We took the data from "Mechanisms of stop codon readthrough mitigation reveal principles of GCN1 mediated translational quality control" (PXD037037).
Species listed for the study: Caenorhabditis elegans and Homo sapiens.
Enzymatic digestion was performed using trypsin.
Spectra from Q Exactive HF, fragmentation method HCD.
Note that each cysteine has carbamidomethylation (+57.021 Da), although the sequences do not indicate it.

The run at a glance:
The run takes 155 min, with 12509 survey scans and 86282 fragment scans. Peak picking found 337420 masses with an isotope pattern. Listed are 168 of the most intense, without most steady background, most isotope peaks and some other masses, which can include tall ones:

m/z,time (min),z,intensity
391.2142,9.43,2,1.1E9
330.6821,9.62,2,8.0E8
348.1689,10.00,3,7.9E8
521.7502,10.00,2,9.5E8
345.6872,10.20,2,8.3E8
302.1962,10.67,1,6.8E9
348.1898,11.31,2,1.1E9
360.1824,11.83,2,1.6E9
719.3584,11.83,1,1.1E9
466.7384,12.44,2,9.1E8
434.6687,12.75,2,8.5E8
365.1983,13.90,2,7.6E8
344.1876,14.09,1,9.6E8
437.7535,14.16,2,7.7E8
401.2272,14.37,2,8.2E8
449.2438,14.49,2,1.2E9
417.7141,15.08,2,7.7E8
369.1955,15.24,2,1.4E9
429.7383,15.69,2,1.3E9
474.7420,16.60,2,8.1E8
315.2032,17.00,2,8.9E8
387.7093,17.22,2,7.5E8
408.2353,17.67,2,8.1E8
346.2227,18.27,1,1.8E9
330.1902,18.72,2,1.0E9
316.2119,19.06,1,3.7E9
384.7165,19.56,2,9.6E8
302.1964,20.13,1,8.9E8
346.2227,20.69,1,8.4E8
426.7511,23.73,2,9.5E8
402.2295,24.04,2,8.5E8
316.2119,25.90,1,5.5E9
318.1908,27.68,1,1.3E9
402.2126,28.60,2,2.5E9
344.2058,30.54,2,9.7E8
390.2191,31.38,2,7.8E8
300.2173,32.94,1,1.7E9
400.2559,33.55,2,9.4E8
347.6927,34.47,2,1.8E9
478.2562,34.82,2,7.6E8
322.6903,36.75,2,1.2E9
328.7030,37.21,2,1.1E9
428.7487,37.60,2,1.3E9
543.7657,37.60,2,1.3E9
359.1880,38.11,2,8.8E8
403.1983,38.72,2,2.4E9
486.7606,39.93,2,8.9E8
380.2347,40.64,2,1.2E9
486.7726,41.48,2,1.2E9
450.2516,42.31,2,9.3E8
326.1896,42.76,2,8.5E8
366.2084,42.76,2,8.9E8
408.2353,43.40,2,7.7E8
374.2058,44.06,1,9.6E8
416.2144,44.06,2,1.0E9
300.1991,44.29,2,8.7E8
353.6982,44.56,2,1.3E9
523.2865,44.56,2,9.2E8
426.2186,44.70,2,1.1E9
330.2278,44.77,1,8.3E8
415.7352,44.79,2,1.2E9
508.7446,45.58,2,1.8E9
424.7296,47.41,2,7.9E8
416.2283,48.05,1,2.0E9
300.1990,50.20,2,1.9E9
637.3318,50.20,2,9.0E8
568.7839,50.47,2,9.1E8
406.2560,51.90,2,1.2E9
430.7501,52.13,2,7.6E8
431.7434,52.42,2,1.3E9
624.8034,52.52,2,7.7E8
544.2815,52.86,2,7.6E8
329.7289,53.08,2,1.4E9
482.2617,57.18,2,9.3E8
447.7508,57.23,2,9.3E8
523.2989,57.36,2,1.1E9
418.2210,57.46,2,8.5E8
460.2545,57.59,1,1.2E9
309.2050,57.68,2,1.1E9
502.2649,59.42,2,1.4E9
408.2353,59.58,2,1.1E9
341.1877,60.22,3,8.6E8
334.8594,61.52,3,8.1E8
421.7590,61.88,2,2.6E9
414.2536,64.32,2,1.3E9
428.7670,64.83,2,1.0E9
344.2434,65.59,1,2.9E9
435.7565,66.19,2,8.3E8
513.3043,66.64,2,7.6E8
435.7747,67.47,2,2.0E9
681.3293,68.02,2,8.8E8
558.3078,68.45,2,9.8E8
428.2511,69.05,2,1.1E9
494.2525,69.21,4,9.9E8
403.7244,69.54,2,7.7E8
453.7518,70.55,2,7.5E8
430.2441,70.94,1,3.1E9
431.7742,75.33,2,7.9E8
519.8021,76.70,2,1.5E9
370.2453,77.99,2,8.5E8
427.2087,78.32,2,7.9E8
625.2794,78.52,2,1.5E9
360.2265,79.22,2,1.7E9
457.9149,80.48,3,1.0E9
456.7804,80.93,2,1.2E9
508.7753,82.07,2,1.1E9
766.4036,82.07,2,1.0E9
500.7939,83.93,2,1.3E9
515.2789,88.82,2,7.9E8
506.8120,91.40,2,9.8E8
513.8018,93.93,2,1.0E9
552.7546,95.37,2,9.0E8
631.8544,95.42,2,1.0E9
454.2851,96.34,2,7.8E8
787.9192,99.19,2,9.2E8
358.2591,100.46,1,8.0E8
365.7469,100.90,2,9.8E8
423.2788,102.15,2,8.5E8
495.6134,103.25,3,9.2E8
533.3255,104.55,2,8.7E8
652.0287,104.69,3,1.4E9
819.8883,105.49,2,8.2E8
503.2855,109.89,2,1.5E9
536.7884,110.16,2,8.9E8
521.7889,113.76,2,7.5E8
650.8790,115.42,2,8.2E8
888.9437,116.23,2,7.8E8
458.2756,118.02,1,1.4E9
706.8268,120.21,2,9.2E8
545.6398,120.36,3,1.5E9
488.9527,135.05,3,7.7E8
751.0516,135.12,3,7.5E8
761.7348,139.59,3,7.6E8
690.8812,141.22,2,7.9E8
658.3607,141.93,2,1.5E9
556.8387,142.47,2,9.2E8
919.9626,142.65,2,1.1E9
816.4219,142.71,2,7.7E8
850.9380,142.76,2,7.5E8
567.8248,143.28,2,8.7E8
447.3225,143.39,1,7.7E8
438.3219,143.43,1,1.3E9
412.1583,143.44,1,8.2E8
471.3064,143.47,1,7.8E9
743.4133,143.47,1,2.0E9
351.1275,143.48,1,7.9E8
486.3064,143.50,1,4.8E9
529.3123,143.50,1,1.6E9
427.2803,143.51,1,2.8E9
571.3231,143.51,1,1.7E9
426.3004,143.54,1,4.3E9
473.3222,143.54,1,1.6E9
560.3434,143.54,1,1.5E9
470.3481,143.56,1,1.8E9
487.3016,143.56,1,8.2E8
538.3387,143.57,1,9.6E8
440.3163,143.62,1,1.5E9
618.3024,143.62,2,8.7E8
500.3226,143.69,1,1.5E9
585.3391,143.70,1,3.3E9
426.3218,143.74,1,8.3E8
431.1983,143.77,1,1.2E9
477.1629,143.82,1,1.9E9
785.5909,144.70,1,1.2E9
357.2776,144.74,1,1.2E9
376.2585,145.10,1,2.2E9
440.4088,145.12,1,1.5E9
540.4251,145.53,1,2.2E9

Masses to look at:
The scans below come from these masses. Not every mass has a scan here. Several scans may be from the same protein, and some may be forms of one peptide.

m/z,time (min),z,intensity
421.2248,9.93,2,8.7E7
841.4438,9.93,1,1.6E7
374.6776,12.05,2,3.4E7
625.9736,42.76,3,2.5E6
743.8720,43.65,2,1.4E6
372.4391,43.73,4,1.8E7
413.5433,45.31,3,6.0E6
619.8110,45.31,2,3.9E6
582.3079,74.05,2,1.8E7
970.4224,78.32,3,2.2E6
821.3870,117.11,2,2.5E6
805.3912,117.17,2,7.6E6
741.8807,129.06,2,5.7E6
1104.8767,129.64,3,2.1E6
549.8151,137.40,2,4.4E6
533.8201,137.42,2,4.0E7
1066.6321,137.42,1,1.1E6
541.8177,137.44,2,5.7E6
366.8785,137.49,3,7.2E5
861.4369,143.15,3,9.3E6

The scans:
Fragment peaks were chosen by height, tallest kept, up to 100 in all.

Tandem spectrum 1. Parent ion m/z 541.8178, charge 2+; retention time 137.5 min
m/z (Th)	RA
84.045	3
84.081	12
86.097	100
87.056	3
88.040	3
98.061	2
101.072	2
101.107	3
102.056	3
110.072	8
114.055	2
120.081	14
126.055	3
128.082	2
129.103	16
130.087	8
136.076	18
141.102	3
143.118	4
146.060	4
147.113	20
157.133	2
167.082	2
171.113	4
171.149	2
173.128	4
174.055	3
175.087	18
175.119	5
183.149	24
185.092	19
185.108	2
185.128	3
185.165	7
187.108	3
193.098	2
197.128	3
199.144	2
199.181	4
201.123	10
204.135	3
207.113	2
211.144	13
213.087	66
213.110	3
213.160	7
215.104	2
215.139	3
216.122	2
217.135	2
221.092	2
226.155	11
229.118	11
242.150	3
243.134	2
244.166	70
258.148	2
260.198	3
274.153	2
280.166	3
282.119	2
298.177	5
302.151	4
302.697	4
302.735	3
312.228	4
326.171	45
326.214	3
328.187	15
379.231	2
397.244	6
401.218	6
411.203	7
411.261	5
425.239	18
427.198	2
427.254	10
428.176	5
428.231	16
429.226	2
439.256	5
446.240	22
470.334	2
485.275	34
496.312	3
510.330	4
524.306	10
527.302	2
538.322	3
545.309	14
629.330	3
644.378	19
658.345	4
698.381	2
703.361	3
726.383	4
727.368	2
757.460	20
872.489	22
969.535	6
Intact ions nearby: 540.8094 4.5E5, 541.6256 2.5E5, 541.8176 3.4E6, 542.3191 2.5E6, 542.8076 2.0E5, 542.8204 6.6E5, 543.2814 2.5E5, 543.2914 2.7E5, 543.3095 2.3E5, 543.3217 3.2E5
Match: LPDIVVW(+15.99)PK
Confidence: very likely
Fragment annotation: 84.081 immonium K-NH3, 86.097 immonium L/I, 88.040 immonium D, 101.107 immonium K, 129.103 y1-H2O, 130.087 y1-NH3, 147.113 y1, 171.149 int VV-CO, 183.149 a2, 185.092 int PD-CO, 185.165 int IV-CO, 199.144 int VV, 201.123 int DI-CO, 211.144 b2, 213.087 int PD, 213.160 int IV, 226.155 y2-H2O, 229.118 int DI, 244.166 y2, 274.153 int VW(+15.99)-CO, 298.177 a3, 302.151 int VW(+15.99), 312.228 int IVV, 326.171 b3, 328.187 int DIV, 379.231 y6²⁺, 401.218 int VVW(+15.99), 411.261 a4, 425.239 int PDIV, 427.254 int DIVV, 428.231 y7-NH3²⁺, 439.256 b4, 446.240 y3, 485.275 y8²⁺, 510.330 a5, 524.306 int PDIVV, 538.322 b5, 545.309 y4, 644.378 y5, 726.383 int PDIVVW(+15.99), 757.460 y6, 872.489 y7, 969.535 y8

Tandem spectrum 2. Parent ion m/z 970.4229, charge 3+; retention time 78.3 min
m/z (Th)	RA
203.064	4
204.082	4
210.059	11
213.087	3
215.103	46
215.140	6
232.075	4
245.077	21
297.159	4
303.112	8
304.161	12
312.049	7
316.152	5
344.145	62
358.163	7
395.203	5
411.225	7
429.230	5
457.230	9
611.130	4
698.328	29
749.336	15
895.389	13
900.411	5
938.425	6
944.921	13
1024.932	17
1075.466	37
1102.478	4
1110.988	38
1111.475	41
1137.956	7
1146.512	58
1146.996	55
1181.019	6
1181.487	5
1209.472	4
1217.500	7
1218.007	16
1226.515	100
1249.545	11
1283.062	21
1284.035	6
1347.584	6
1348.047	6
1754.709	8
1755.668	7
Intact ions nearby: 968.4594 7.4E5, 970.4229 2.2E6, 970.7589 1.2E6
Match: VDEICAATCVYEGNREEVDQHEER selected as M+1
Confidence: near certain
Fragment annotation: 204.082 int CA-CO, 215.103 b2, 232.075 int CA, 245.077 int DE, 303.112 int CAA, 304.161 y2, 316.152 a3, 344.145 b3, 358.163 int DEI, 457.230 b4, 698.328 y5, 749.336 y12²⁺, 895.389 y14²⁺, 944.921 y15²⁺, 1024.932 y16²⁺, 1075.466 y17²⁺, 1102.478 y18-NH3²⁺, 1110.988 y18²⁺, 1146.512 y19²⁺, 1217.500 y20-H2O²⁺, 1218.007 y20-NH3²⁺, 1226.515 y20²⁺, 1283.062 y21²⁺, 1347.584 y22²⁺

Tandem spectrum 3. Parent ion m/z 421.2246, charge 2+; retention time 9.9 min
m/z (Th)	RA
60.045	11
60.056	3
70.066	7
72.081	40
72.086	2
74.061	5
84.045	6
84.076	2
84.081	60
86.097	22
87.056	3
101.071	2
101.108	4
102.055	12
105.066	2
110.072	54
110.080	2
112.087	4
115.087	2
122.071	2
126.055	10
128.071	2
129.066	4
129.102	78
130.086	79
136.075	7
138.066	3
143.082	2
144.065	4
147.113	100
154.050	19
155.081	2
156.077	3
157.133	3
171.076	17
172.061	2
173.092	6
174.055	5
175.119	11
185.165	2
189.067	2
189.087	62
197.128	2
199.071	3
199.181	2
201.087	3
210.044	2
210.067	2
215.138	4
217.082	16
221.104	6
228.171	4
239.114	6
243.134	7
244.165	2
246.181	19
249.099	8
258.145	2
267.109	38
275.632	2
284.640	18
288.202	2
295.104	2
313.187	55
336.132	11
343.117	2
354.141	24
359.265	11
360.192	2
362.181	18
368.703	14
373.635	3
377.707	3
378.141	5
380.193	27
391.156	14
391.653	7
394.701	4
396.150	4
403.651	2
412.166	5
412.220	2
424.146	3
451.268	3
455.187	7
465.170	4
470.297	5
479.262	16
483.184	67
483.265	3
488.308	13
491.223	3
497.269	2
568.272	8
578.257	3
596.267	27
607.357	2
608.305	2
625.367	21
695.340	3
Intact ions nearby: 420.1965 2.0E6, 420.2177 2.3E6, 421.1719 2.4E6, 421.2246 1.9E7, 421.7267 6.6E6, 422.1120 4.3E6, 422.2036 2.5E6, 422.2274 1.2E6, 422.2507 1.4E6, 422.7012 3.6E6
Match: SEHEIVK
Confidence: near certain
Fragment annotation: 60.045 a1, 72.081 immonium V, 84.045 immonium E-H2O, 84.081 immonium K-NH3, 86.097 immonium L/I, 101.108 immonium K, 102.055 immonium E, 110.072 immonium H, 129.102 y1-H2O, 130.086 y1-NH3, 147.113 y1, 189.087 a2, 199.071 b2-H2O, 215.138 int EI-CO, 217.082 b2, 228.171 y2-H2O, 239.114 int EH-CO, 243.134 int EI, 246.181 y2, 249.099 int EH-H2O, 267.109 int EH, 313.187 y5²⁺, 336.132 b3-H2O, 354.141 b3, 359.265 y3, 362.181 int HEI-H2O, 368.703 y6-H2O²⁺, 377.707 y6²⁺, 378.141 int EHE-H2O, 380.193 int HEI, 396.150 int EHE, 412.220 precursor-H2O²⁺, 455.187 a4, 465.170 b4-H2O, 470.297 y4-H2O, 479.262 int HEIV, 483.184 b4, 488.308 y4, 568.272 a5, 578.257 b5-H2O, 596.267 b5, 607.357 y5-H2O, 625.367 y5, 695.340 b6

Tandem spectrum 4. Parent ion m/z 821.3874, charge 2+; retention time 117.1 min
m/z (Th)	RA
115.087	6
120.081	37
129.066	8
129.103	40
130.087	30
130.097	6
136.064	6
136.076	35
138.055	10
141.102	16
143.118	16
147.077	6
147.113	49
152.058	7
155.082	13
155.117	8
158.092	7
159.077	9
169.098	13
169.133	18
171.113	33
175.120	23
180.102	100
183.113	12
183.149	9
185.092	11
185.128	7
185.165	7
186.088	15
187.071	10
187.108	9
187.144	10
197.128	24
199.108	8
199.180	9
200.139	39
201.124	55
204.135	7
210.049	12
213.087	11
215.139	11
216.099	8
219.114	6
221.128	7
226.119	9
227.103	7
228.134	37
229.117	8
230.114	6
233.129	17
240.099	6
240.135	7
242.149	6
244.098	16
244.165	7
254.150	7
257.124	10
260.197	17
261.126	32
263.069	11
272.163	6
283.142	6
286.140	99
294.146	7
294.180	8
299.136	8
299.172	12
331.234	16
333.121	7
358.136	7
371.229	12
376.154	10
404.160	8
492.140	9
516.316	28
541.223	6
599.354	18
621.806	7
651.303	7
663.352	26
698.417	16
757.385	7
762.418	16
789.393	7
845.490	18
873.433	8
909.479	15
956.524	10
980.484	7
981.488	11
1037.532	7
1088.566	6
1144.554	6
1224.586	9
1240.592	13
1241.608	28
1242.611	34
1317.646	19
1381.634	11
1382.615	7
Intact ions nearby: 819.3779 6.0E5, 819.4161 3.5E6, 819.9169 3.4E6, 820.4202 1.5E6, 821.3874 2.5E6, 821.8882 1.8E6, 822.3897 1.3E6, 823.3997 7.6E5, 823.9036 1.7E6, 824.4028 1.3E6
Match: LM(+15.99)DNDQFVM(+15.99)GQALK
Confidence: near certain
Fragment annotation: 120.081 immonium F, 129.103 y1-H2O, 130.087 y1-NH3, 147.113 y1, 197.128 b2-CH4SO, 233.129 a2, 257.124 int GQA, 260.197 y2, 261.126 b2, 331.234 y3, 333.121 int M(+15.99)GQ, 358.136 int NDQ, 376.154 b3, 404.160 int M(+15.99)GQA, 492.140 int M(+15.99)DND, 516.316 y5, 541.223 b5-CH4SO, 599.354 y6-CH4SO, 663.352 y6, 698.417 y7-CH4SO, 762.418 y7, 845.490 y8-CH4SO, 909.479 y8, 1037.532 y9, 1317.646 y12-CH4SO, 1381.634 y12

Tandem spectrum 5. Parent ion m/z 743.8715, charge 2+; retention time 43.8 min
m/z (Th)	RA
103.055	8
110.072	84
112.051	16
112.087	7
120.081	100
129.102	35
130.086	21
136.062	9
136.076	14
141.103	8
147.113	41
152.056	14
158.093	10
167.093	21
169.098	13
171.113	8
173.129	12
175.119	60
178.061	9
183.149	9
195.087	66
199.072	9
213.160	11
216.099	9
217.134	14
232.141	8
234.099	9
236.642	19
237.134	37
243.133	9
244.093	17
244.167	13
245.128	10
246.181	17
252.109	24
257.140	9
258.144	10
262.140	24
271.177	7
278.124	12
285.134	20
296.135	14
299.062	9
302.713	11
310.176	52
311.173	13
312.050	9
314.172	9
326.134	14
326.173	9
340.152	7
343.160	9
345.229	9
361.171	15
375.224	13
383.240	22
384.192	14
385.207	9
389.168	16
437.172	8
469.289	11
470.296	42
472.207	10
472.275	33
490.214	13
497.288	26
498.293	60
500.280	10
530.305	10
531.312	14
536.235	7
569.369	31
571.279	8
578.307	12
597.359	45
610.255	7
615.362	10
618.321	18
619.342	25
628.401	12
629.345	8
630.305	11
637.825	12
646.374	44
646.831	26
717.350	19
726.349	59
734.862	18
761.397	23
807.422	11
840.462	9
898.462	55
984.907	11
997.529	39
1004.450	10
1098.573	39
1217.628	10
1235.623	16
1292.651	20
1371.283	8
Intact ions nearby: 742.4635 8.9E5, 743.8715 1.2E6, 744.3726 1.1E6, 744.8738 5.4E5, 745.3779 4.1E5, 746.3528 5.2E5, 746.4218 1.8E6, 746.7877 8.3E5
Match: GHGHTVHDMINLR
Confidence: near certain
Fragment annotation: 110.072 immonium H, 112.087 immonium R-NH3, 158.093 y1-NH3, 167.093 a2, 175.119 y1, 195.087 b2, 234.099 b3-H2O, 252.109 b3, 271.177 y2-NH3, 278.124 int GHT-H2O, 296.135 int GHT, 361.171 a4, 389.168 b4, 472.207 b5-H2O, 490.214 b5, 571.279 b6-H2O, 618.321 y10²⁺, 629.345 y5-NH3, 637.825 y11-H2O²⁺, 646.374 y5, 646.831 y11²⁺, 726.349 b7, 734.862 precursor-H2O²⁺, 761.397 y6, 898.462 y7, 997.529 y8, 1098.573 y9, 1217.628 y10-H2O, 1235.623 y10, 1292.651 y11

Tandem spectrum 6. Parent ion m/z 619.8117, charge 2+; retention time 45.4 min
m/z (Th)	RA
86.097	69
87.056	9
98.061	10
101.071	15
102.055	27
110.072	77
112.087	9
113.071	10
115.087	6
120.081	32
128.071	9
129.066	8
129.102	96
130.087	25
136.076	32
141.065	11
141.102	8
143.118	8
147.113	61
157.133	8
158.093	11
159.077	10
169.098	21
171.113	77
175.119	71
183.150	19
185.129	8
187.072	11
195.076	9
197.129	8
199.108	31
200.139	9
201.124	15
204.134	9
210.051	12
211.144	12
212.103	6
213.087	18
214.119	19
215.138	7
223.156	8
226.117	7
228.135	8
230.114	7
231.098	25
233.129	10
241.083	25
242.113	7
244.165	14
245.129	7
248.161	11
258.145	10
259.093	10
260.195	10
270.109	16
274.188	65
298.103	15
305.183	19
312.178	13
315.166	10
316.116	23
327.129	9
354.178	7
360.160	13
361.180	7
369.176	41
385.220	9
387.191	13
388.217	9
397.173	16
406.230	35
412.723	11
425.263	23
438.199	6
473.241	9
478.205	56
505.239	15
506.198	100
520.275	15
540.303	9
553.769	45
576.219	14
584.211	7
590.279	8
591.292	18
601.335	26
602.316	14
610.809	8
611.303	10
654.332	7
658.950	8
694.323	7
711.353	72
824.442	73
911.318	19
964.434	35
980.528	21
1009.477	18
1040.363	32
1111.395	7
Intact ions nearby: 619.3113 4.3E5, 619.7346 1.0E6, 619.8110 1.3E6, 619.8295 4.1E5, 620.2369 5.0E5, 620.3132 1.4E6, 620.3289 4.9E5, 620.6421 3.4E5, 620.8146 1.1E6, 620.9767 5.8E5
Match: EEGVLGNDIHR
Confidence: near certain
Fragment annotation: 86.097 immonium L/I, 87.056 immonium N, 102.055 a1, 110.072 immonium H, 112.087 immonium R-NH3, 158.093 y1-NH3, 175.119 y1, 231.098 a2, 241.083 b2-H2O, 259.093 b2, 298.103 b3-H2O, 312.178 y2, 316.116 b3, 397.173 b4-H2O, 412.723 y7²⁺, 425.263 y3, 610.809 precursor-H2O²⁺, 611.303 precursor-NH3²⁺, 654.332 y5, 694.323 y6-NH3, 711.353 y6, 824.442 y7, 980.528 y9

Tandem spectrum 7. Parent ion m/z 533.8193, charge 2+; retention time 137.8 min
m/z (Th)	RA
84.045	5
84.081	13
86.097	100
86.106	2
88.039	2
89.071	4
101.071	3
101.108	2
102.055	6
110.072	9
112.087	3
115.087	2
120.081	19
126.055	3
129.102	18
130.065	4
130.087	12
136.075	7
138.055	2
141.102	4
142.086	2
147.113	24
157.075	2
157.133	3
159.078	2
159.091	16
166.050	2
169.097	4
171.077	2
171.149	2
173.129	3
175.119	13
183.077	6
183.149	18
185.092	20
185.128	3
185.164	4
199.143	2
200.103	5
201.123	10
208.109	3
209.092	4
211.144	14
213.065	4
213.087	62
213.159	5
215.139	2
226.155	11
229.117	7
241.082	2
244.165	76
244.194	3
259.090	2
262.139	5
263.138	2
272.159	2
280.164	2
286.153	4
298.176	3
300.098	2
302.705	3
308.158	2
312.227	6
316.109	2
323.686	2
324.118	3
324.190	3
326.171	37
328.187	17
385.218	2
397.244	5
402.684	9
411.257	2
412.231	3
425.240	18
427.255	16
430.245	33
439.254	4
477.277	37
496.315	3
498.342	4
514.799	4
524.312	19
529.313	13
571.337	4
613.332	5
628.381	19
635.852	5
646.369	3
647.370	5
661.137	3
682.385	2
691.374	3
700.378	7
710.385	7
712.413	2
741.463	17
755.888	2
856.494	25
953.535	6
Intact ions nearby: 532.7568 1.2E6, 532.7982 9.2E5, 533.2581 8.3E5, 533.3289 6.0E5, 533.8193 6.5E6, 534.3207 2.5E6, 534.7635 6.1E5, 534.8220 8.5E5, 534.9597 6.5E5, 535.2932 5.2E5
Against scan 1, the neutral mass is about 16.00 Da lighter. Shared peaks include that scan's b2, b3, b4, y1 and y2. Shifted by that mass: scan 1's y3 to 430.245, y4 to 529.313, y5 to 628.381, y6 to 741.463, y7 to 856.494.
Match: LPDIVVWPK
Confidence: near certain
Fragment annotation: 84.081 immonium K-NH3, 86.097 immonium L/I, 88.039 immonium D, 101.108 immonium K, 129.102 y1-H2O, 130.087 y1-NH3, 147.113 y1, 159.091 immonium W, 171.149 int VV-CO, 183.149 a2, 185.092 int PD-CO, 185.164 int IV-CO, 199.143 int VV, 201.123 int DI-CO, 211.144 b2, 213.087 int PD, 213.159 int IV, 226.155 y2-H2O, 229.117 int DI, 244.165 y2, 286.153 int VW, 298.176 a3, 308.158 b3-H2O, 312.227 int IVV, 326.171 b3, 328.187 int DIV, 411.257 a4, 412.231 y3-H2O, 425.240 int PDIV, 427.255 int DIVV, 430.245 y3, 439.254 b4, 477.277 y8²⁺, 529.313 y4, 628.381 y5, 710.385 int PDIVVW, 741.463 y6, 856.494 y7

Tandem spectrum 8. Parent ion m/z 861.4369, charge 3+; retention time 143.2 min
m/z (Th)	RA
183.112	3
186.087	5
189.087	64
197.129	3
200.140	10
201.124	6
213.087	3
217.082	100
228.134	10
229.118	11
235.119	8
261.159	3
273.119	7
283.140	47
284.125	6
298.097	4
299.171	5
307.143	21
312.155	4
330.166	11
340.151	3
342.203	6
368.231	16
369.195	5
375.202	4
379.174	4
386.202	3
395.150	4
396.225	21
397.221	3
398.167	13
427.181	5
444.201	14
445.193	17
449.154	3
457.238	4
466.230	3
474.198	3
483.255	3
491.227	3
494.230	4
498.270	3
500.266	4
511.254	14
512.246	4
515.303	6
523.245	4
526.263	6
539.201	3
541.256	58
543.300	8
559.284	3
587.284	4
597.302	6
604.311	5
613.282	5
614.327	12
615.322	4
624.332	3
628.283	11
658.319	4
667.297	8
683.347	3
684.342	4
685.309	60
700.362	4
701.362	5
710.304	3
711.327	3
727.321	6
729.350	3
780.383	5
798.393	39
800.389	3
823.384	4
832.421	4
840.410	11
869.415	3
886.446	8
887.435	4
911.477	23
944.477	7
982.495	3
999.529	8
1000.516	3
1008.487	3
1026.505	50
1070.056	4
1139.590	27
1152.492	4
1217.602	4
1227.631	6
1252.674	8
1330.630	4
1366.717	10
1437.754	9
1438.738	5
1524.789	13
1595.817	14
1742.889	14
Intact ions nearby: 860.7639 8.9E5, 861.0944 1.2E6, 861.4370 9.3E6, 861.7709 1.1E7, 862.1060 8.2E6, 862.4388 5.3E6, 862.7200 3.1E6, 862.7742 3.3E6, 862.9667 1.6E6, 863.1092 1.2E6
Match: SELDPANIFASANLIDIIGSPHCK
Confidence: near certain
Fragment annotation: 186.087 int AN, 189.087 a2, 200.140 int NI-CO, 201.124 int LD-CO, 213.087 int DP, 217.082 b2, 228.134 int NI, 229.118 int LD, 235.119 int PH, 261.159 int IF, 273.119 int SAN, 283.140 int PAN, 284.125 int DPA, 298.097 int HC, 299.171 int ANI, 307.143 y2, 312.155 b3-H2O, 330.166 b3, 342.203 int LID, 375.202 int NIF, 379.174 int GSPH, 386.202 int SANL, 395.150 int PHC, 396.225 int PANI, 398.167 int DPAN, 427.181 b4-H2O, 444.201 y3, 445.193 b4, 523.245 y4-H2O, 541.256 y4, 613.282 b6, 614.327 int PANIFA, 628.283 y5, 667.297 y6-H2O, 685.309 y6, 710.304 b7-NH3, 727.321 b7, 780.383 y7-H2O, 798.393 y7, 823.384 b8-NH3, 832.421 y23³⁺, 840.410 b8, 911.477 y8, 1008.487 y9-H2O, 1026.505 y9, 1139.590 y10, 1252.674 y11, 1330.630 b13, 1366.717 y12, 1437.754 y13, 1524.789 y14, 1595.817 y15, 1742.889 y16

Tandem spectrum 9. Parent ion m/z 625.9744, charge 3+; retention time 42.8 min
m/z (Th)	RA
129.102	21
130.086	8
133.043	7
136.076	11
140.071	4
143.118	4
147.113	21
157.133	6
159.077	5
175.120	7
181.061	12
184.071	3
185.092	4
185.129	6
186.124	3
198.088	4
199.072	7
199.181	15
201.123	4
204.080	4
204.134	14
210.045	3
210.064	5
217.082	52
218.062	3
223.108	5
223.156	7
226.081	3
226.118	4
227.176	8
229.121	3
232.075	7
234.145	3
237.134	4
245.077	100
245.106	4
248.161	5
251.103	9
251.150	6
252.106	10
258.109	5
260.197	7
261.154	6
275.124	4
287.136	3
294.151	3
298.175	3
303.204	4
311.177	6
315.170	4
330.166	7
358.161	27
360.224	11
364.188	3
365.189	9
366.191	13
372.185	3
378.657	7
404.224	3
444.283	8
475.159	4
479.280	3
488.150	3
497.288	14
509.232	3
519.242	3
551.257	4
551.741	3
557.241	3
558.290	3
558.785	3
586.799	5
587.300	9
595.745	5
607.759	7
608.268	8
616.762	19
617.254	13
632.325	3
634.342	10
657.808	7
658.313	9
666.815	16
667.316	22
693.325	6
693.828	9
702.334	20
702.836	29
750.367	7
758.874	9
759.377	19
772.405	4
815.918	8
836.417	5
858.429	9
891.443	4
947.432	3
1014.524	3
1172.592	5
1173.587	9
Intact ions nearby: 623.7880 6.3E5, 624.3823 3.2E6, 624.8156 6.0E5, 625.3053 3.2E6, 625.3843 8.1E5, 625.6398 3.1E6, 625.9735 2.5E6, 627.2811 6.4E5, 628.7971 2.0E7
Match: DEIIACGGSISHHHGVGK selected as M+2
Confidence: near certain
Fragment annotation: 129.102 y1-H2O, 130.086 y1-NH3, 133.043 immonium C(cam), 147.113 y1, 157.133 int IA-CO, 185.129 int IA, 186.124 y2-H2O, 199.181 int II-CO, 201.123 int SI, 204.080 int AC-CO, 204.134 y2, 217.082 a2, 227.176 int II, 232.075 int AC, 245.077 b2, 275.124 int HH, 303.204 y3, 330.166 a3, 358.161 b3, 360.224 y4, 497.288 y5, 558.290 y11²⁺, 586.799 y12²⁺, 587.300 y12²⁺ 13C, 634.342 y6, 657.808 y13-H2O²⁺, 658.313 y13-H2O²⁺ 13C, 666.815 y13²⁺, 667.316 y13²⁺ 13C, 693.325 y14-H2O²⁺, 693.828 y14-H2O²⁺ 13C, 702.334 y14²⁺, 702.836 y14²⁺ 13C, 750.367 y15-NH3²⁺, 758.874 y15²⁺, 759.377 y15²⁺ 13C, 858.429 y8, 1172.592 y12, 1173.587 y12 13C

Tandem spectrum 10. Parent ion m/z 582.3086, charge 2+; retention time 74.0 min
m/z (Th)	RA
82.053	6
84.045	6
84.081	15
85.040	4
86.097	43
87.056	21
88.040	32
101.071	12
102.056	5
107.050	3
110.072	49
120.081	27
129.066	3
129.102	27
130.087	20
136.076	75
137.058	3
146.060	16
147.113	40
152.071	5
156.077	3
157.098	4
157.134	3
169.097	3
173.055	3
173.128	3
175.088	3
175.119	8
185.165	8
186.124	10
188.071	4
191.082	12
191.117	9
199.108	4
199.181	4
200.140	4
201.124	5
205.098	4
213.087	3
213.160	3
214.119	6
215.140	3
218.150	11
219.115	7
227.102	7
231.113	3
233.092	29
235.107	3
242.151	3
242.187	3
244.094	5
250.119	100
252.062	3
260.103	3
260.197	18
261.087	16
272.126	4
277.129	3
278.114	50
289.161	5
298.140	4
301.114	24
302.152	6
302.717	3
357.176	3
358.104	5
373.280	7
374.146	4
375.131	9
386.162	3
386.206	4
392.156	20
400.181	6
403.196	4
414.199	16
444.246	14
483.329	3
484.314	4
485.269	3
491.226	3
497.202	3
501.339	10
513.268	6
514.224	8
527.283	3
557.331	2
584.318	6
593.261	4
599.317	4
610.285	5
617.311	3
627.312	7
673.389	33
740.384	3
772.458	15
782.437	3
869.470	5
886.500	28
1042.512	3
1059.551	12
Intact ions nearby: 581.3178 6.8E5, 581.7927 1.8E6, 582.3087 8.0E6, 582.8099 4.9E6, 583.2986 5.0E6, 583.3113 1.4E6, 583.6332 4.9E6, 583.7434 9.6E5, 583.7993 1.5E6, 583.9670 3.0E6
Match: NYNVGDQIIK
Confidence: near certain
Fragment annotation: 84.045 immonium Q-NH3, 84.081 immonium K-NH3, 86.097 immonium L/I, 87.056 a1, 88.040 immonium D, 101.071 immonium Q, 129.102 y1-H2O, 130.087 y1-NH3, 136.076 immonium Y, 147.113 y1, 157.098 int VG, 173.055 int GD, 186.124 int NV-CO, 214.119 int NV, 242.151 int QI, 242.187 y2-H2O, 244.094 int DQ, 250.119 a2, 260.103 b2-H2O, 260.197 y2, 261.087 b2-NH3, 272.126 int VGD, 278.114 b2, 301.114 int GDQ, 357.176 int DQI, 373.280 y3, 374.146 b3-H2O, 375.131 b3-NH3, 392.156 b3, 400.181 int VGDQ, 414.199 int GDQI, 483.329 y4-H2O, 484.314 y4-NH3, 491.226 b4, 501.339 y4, 673.389 y6, 772.458 y7, 869.470 y8-NH3, 886.500 y8

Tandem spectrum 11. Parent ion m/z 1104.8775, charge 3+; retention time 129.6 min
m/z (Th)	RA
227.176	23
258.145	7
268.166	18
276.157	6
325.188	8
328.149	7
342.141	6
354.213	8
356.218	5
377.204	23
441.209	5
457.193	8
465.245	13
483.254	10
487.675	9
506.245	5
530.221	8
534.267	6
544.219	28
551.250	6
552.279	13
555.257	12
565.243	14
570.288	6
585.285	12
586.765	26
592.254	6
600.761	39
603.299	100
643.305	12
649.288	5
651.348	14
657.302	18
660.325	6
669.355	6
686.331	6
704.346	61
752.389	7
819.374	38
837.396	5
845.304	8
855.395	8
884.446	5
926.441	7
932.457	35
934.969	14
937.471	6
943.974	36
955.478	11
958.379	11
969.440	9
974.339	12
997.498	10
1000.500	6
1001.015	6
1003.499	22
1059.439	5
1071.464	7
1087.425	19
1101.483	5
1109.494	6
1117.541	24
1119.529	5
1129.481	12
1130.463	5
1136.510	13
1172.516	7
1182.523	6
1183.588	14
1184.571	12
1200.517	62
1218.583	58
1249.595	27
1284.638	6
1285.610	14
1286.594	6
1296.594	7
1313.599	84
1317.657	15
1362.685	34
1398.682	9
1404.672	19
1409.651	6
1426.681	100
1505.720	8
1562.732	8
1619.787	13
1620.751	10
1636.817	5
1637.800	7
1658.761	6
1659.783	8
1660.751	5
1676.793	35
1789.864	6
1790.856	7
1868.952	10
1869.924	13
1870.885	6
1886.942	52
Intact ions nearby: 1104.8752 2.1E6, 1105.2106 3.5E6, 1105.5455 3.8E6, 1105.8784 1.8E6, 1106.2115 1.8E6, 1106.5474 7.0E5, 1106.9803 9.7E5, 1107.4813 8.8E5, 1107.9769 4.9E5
Match: IIEGAM(+15.99)SHNCAIIPIGGGTSVTNALDTPETEK
Confidence: near certain
Fragment annotation: 227.176 b2, 258.145 y2-H2O, 268.166 int PIG, 276.157 y2, 325.188 int PIGG, 328.149 int TPE, 356.218 b3, 377.204 y3, 457.193 int PETE, 483.254 int PIGGGT, 506.245 y4, 565.243 b10²⁺, 585.285 y5-H2O, 592.254 b11-NH3²⁺, 600.761 b11²⁺, 603.299 y5, 657.302 b12²⁺, 686.331 y6-H2O, 704.346 y6, 819.374 y7, 837.396 b8-H2O, 855.395 b8, 932.457 y8, 934.969 y19-H2O²⁺, 943.974 y19²⁺, 969.440 b9, 1000.500 y20²⁺, 1003.499 y9, 1101.483 a10, 1117.541 y10, 1129.481 b10, 1136.510 b11-CH4SO, 1172.516 a11, 1200.517 b11, 1218.583 y11, 1249.595 b12-CH4SO, 1285.610 a12, 1313.599 b12, 1317.657 y12, 1362.685 b13-CH4SO, 1398.682 a13, 1404.672 y13, 1409.651 b13-NH3, 1426.681 b13, 1505.720 y14, 1562.732 y15, 1619.787 y16, 1636.817 b15, 1659.783 y17-NH3, 1676.793 y17, 1789.864 y18, 1790.856 b18-NH3, 1868.952 y19-H2O, 1869.924 y19-NH3, 1886.942 y19

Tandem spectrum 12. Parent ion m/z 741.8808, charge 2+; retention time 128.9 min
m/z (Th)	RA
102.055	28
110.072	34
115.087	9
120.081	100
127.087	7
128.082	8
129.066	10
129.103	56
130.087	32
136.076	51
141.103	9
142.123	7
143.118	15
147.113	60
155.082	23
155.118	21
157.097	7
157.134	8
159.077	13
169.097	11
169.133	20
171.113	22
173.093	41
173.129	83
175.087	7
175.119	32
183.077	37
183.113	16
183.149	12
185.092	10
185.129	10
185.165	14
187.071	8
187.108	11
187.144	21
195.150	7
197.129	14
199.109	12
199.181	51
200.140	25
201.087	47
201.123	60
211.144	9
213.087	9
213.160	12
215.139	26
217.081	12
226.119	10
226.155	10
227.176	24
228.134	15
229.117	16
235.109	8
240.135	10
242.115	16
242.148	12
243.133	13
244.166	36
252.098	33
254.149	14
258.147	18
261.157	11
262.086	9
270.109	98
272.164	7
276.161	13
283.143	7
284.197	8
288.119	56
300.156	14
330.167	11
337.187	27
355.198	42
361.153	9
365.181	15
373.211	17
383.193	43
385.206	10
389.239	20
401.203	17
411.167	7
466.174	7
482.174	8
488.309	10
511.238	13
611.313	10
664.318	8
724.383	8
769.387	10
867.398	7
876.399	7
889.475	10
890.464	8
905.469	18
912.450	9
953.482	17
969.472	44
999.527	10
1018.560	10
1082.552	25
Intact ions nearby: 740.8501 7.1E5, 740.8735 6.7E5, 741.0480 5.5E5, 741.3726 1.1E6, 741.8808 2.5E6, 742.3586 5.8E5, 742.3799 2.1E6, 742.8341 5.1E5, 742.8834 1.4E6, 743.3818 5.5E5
Match: EASIIGFNM(+31.99)VLEK
Confidence: toss-up
Fragment annotation: 102.055 a1, 120.081 immonium F, 129.103 y1-H2O, 130.087 y1-NH3, 147.113 y1, 173.093 a2, 183.077 b2-H2O, 201.087 b2, 258.147 y2-H2O, 270.109 b3-H2O, 284.197 int IIG, 288.119 b3, 373.211 a4, 383.193 y6²⁺, 389.239 y3, 401.203 b4, 482.174 int GFNM(+31.99), 488.309 y4, 912.450 y7, 969.472 y8, 1082.552 y9

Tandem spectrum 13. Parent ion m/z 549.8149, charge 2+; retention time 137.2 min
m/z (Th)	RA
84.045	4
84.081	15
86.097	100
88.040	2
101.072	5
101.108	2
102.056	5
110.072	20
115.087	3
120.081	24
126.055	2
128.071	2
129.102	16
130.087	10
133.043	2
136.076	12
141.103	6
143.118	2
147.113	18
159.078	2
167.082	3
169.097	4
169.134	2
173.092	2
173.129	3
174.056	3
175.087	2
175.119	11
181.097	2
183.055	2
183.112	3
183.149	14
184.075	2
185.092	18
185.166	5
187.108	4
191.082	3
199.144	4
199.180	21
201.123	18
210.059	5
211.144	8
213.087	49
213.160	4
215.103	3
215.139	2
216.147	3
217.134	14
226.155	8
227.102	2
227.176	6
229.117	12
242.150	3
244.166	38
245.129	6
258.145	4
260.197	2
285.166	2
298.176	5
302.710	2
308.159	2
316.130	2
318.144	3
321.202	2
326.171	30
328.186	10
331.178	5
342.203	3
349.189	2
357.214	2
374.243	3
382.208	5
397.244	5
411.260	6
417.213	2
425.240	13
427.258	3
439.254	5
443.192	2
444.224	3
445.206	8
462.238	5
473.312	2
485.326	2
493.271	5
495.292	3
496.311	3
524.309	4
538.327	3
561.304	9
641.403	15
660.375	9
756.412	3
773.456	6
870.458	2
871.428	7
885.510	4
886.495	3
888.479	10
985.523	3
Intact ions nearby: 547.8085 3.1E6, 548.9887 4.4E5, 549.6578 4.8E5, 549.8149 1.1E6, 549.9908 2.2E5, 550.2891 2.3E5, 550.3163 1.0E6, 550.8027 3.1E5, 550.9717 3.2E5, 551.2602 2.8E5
Relative to scan 7, the neutral mass is about 31.99 Da heavier. The peaks in common include that scan's b2, b3, b4, y1 and y2. Shifted by that mass: that scan's y3 to 462.238, y4 to 561.304, y5 to 660.375, y6 to 773.456, y7 to 888.479.
Match: LPDIVVW(+31.99)PK
Confidence: very likely
Fragment annotation: 84.081 immonium K-NH3, 86.097 immonium L/I, 88.040 immonium D, 101.108 immonium K, 129.102 y1-H2O, 130.087 y1-NH3, 147.113 y1, 183.149 a2, 211.144 b2, 226.155 y2-H2O, 244.166 y2, 298.176 a3, 308.159 b3-H2O, 326.171 b3, 328.186 int DIV, 411.260 a4, 417.213 int VVW(+31.99), 425.240 int PDIV, 427.258 int DIVV, 439.254 b4, 444.224 y3-H2O, 445.206 y3-NH3, 462.238 y3, 493.271 y8²⁺, 524.309 int PDIVV, 538.327 b5, 561.304 y4, 660.375 y5, 773.456 y6, 888.479 y7, 985.523 y8

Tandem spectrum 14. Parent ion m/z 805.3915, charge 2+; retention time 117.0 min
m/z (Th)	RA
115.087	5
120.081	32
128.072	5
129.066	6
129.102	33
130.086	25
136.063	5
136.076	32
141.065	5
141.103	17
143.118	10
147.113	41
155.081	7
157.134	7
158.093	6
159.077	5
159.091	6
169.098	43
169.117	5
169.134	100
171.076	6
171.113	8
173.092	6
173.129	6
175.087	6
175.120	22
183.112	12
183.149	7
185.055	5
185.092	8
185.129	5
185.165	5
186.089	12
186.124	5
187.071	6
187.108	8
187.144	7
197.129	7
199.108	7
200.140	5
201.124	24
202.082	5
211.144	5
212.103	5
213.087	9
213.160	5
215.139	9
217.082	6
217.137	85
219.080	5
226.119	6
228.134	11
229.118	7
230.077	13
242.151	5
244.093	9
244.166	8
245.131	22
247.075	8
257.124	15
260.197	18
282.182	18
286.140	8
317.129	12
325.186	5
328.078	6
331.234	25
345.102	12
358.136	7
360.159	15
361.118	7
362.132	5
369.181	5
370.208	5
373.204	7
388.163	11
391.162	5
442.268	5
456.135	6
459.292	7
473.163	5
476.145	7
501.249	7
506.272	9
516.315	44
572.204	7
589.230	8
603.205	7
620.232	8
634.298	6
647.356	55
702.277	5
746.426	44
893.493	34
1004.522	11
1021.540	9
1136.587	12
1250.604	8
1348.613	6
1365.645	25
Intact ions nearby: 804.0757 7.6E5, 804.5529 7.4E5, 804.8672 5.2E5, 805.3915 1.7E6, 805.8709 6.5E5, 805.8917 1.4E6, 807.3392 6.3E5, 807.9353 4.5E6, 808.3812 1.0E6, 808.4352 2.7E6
Against scan 4, this peptide measures about 31.99 Da lighter. Shared peaks include scan 4's y1, y2, y3 and y5.
Match: LMDNDQFVMGQALK
Confidence: near certain
Fragment annotation: 120.081 immonium F, 129.102 y1-H2O, 130.086 y1-NH3, 147.113 y1, 157.134 int AL-CO, 158.093 int GQ-CO, 185.129 int AL, 186.089 int GQ, 202.082 int DN-CO, 217.137 a2, 219.080 int MD-CO, 230.077 int DN, 244.093 int DQ, 245.131 b2, 247.075 int MD, 257.124 int GQA, 260.197 y2, 317.129 int MGQ, 331.234 y3, 345.102 int DND, 358.136 int NDQ, 360.159 b3, 361.118 int MDN, 370.208 int GQAL, 388.163 int MGQA, 391.162 int DQF, 442.268 y4-NH3, 459.292 y4, 473.163 int DNDQ, 476.145 int MDND, 516.315 y5, 572.204 b5-NH3, 589.230 b5, 647.356 y6, 746.426 y7, 893.493 y8, 1004.522 y9-NH3, 1021.540 y9, 1136.587 y10, 1348.613 y12-NH3, 1365.645 y12

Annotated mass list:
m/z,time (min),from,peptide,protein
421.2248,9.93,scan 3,SEHEIVK,ads-1
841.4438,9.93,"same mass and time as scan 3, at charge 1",SEHEIVK,ads-1
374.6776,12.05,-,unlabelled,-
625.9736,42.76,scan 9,DEIIACGGSISHHHGVGK selected as M+2,ads-1
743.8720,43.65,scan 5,GHGHTVHDMINLR,ads-1
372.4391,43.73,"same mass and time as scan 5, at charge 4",GHGHTVHDMINLR,ads-1
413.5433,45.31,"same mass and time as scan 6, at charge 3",EEGVLGNDIHR,ampd-1
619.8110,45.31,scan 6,EEGVLGNDIHR,ampd-1
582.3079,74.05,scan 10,NYNVGDQIIK,hil-3
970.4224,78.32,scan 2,VDEICAATCVYEGNREEVDQHEER selected as M+1,ads-1
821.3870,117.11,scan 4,LM(+15.99)DNDQFVM(+15.99)GQALK,ads-1
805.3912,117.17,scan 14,LMDNDQFVMGQALK,ads-1
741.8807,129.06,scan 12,EASIIGFNM(+31.99)VLEK (uncertain),"Transposase (O45227), if the peptide is right"
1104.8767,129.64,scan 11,IIEGAM(+15.99)SHNCAIIPIGGGTSVTNALDTPETEK,ads-1
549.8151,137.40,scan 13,LPDIVVW(+31.99)PK,ads-1
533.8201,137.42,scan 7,LPDIVVWPK,ads-1
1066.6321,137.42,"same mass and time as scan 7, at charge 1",LPDIVVWPK,ads-1
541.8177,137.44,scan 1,LPDIVVW(+15.99)PK,ads-1
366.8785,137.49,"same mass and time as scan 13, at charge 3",LPDIVVW(+31.99)PK,ads-1
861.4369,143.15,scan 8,SELDPANIFASANLIDIIGSPHCK,ads-1

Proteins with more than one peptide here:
- Scans 1, 2, 3, 4, 5, 7, 8, 9, 11, 13 and 14: 8 peptides of Alkyldihydroxyacetonephosphate synthase (ads-1, O45218). These scans cover residues 115-127, 134-181, 349-362, 389-412, 533-550 and 573-596 of its 597 residues.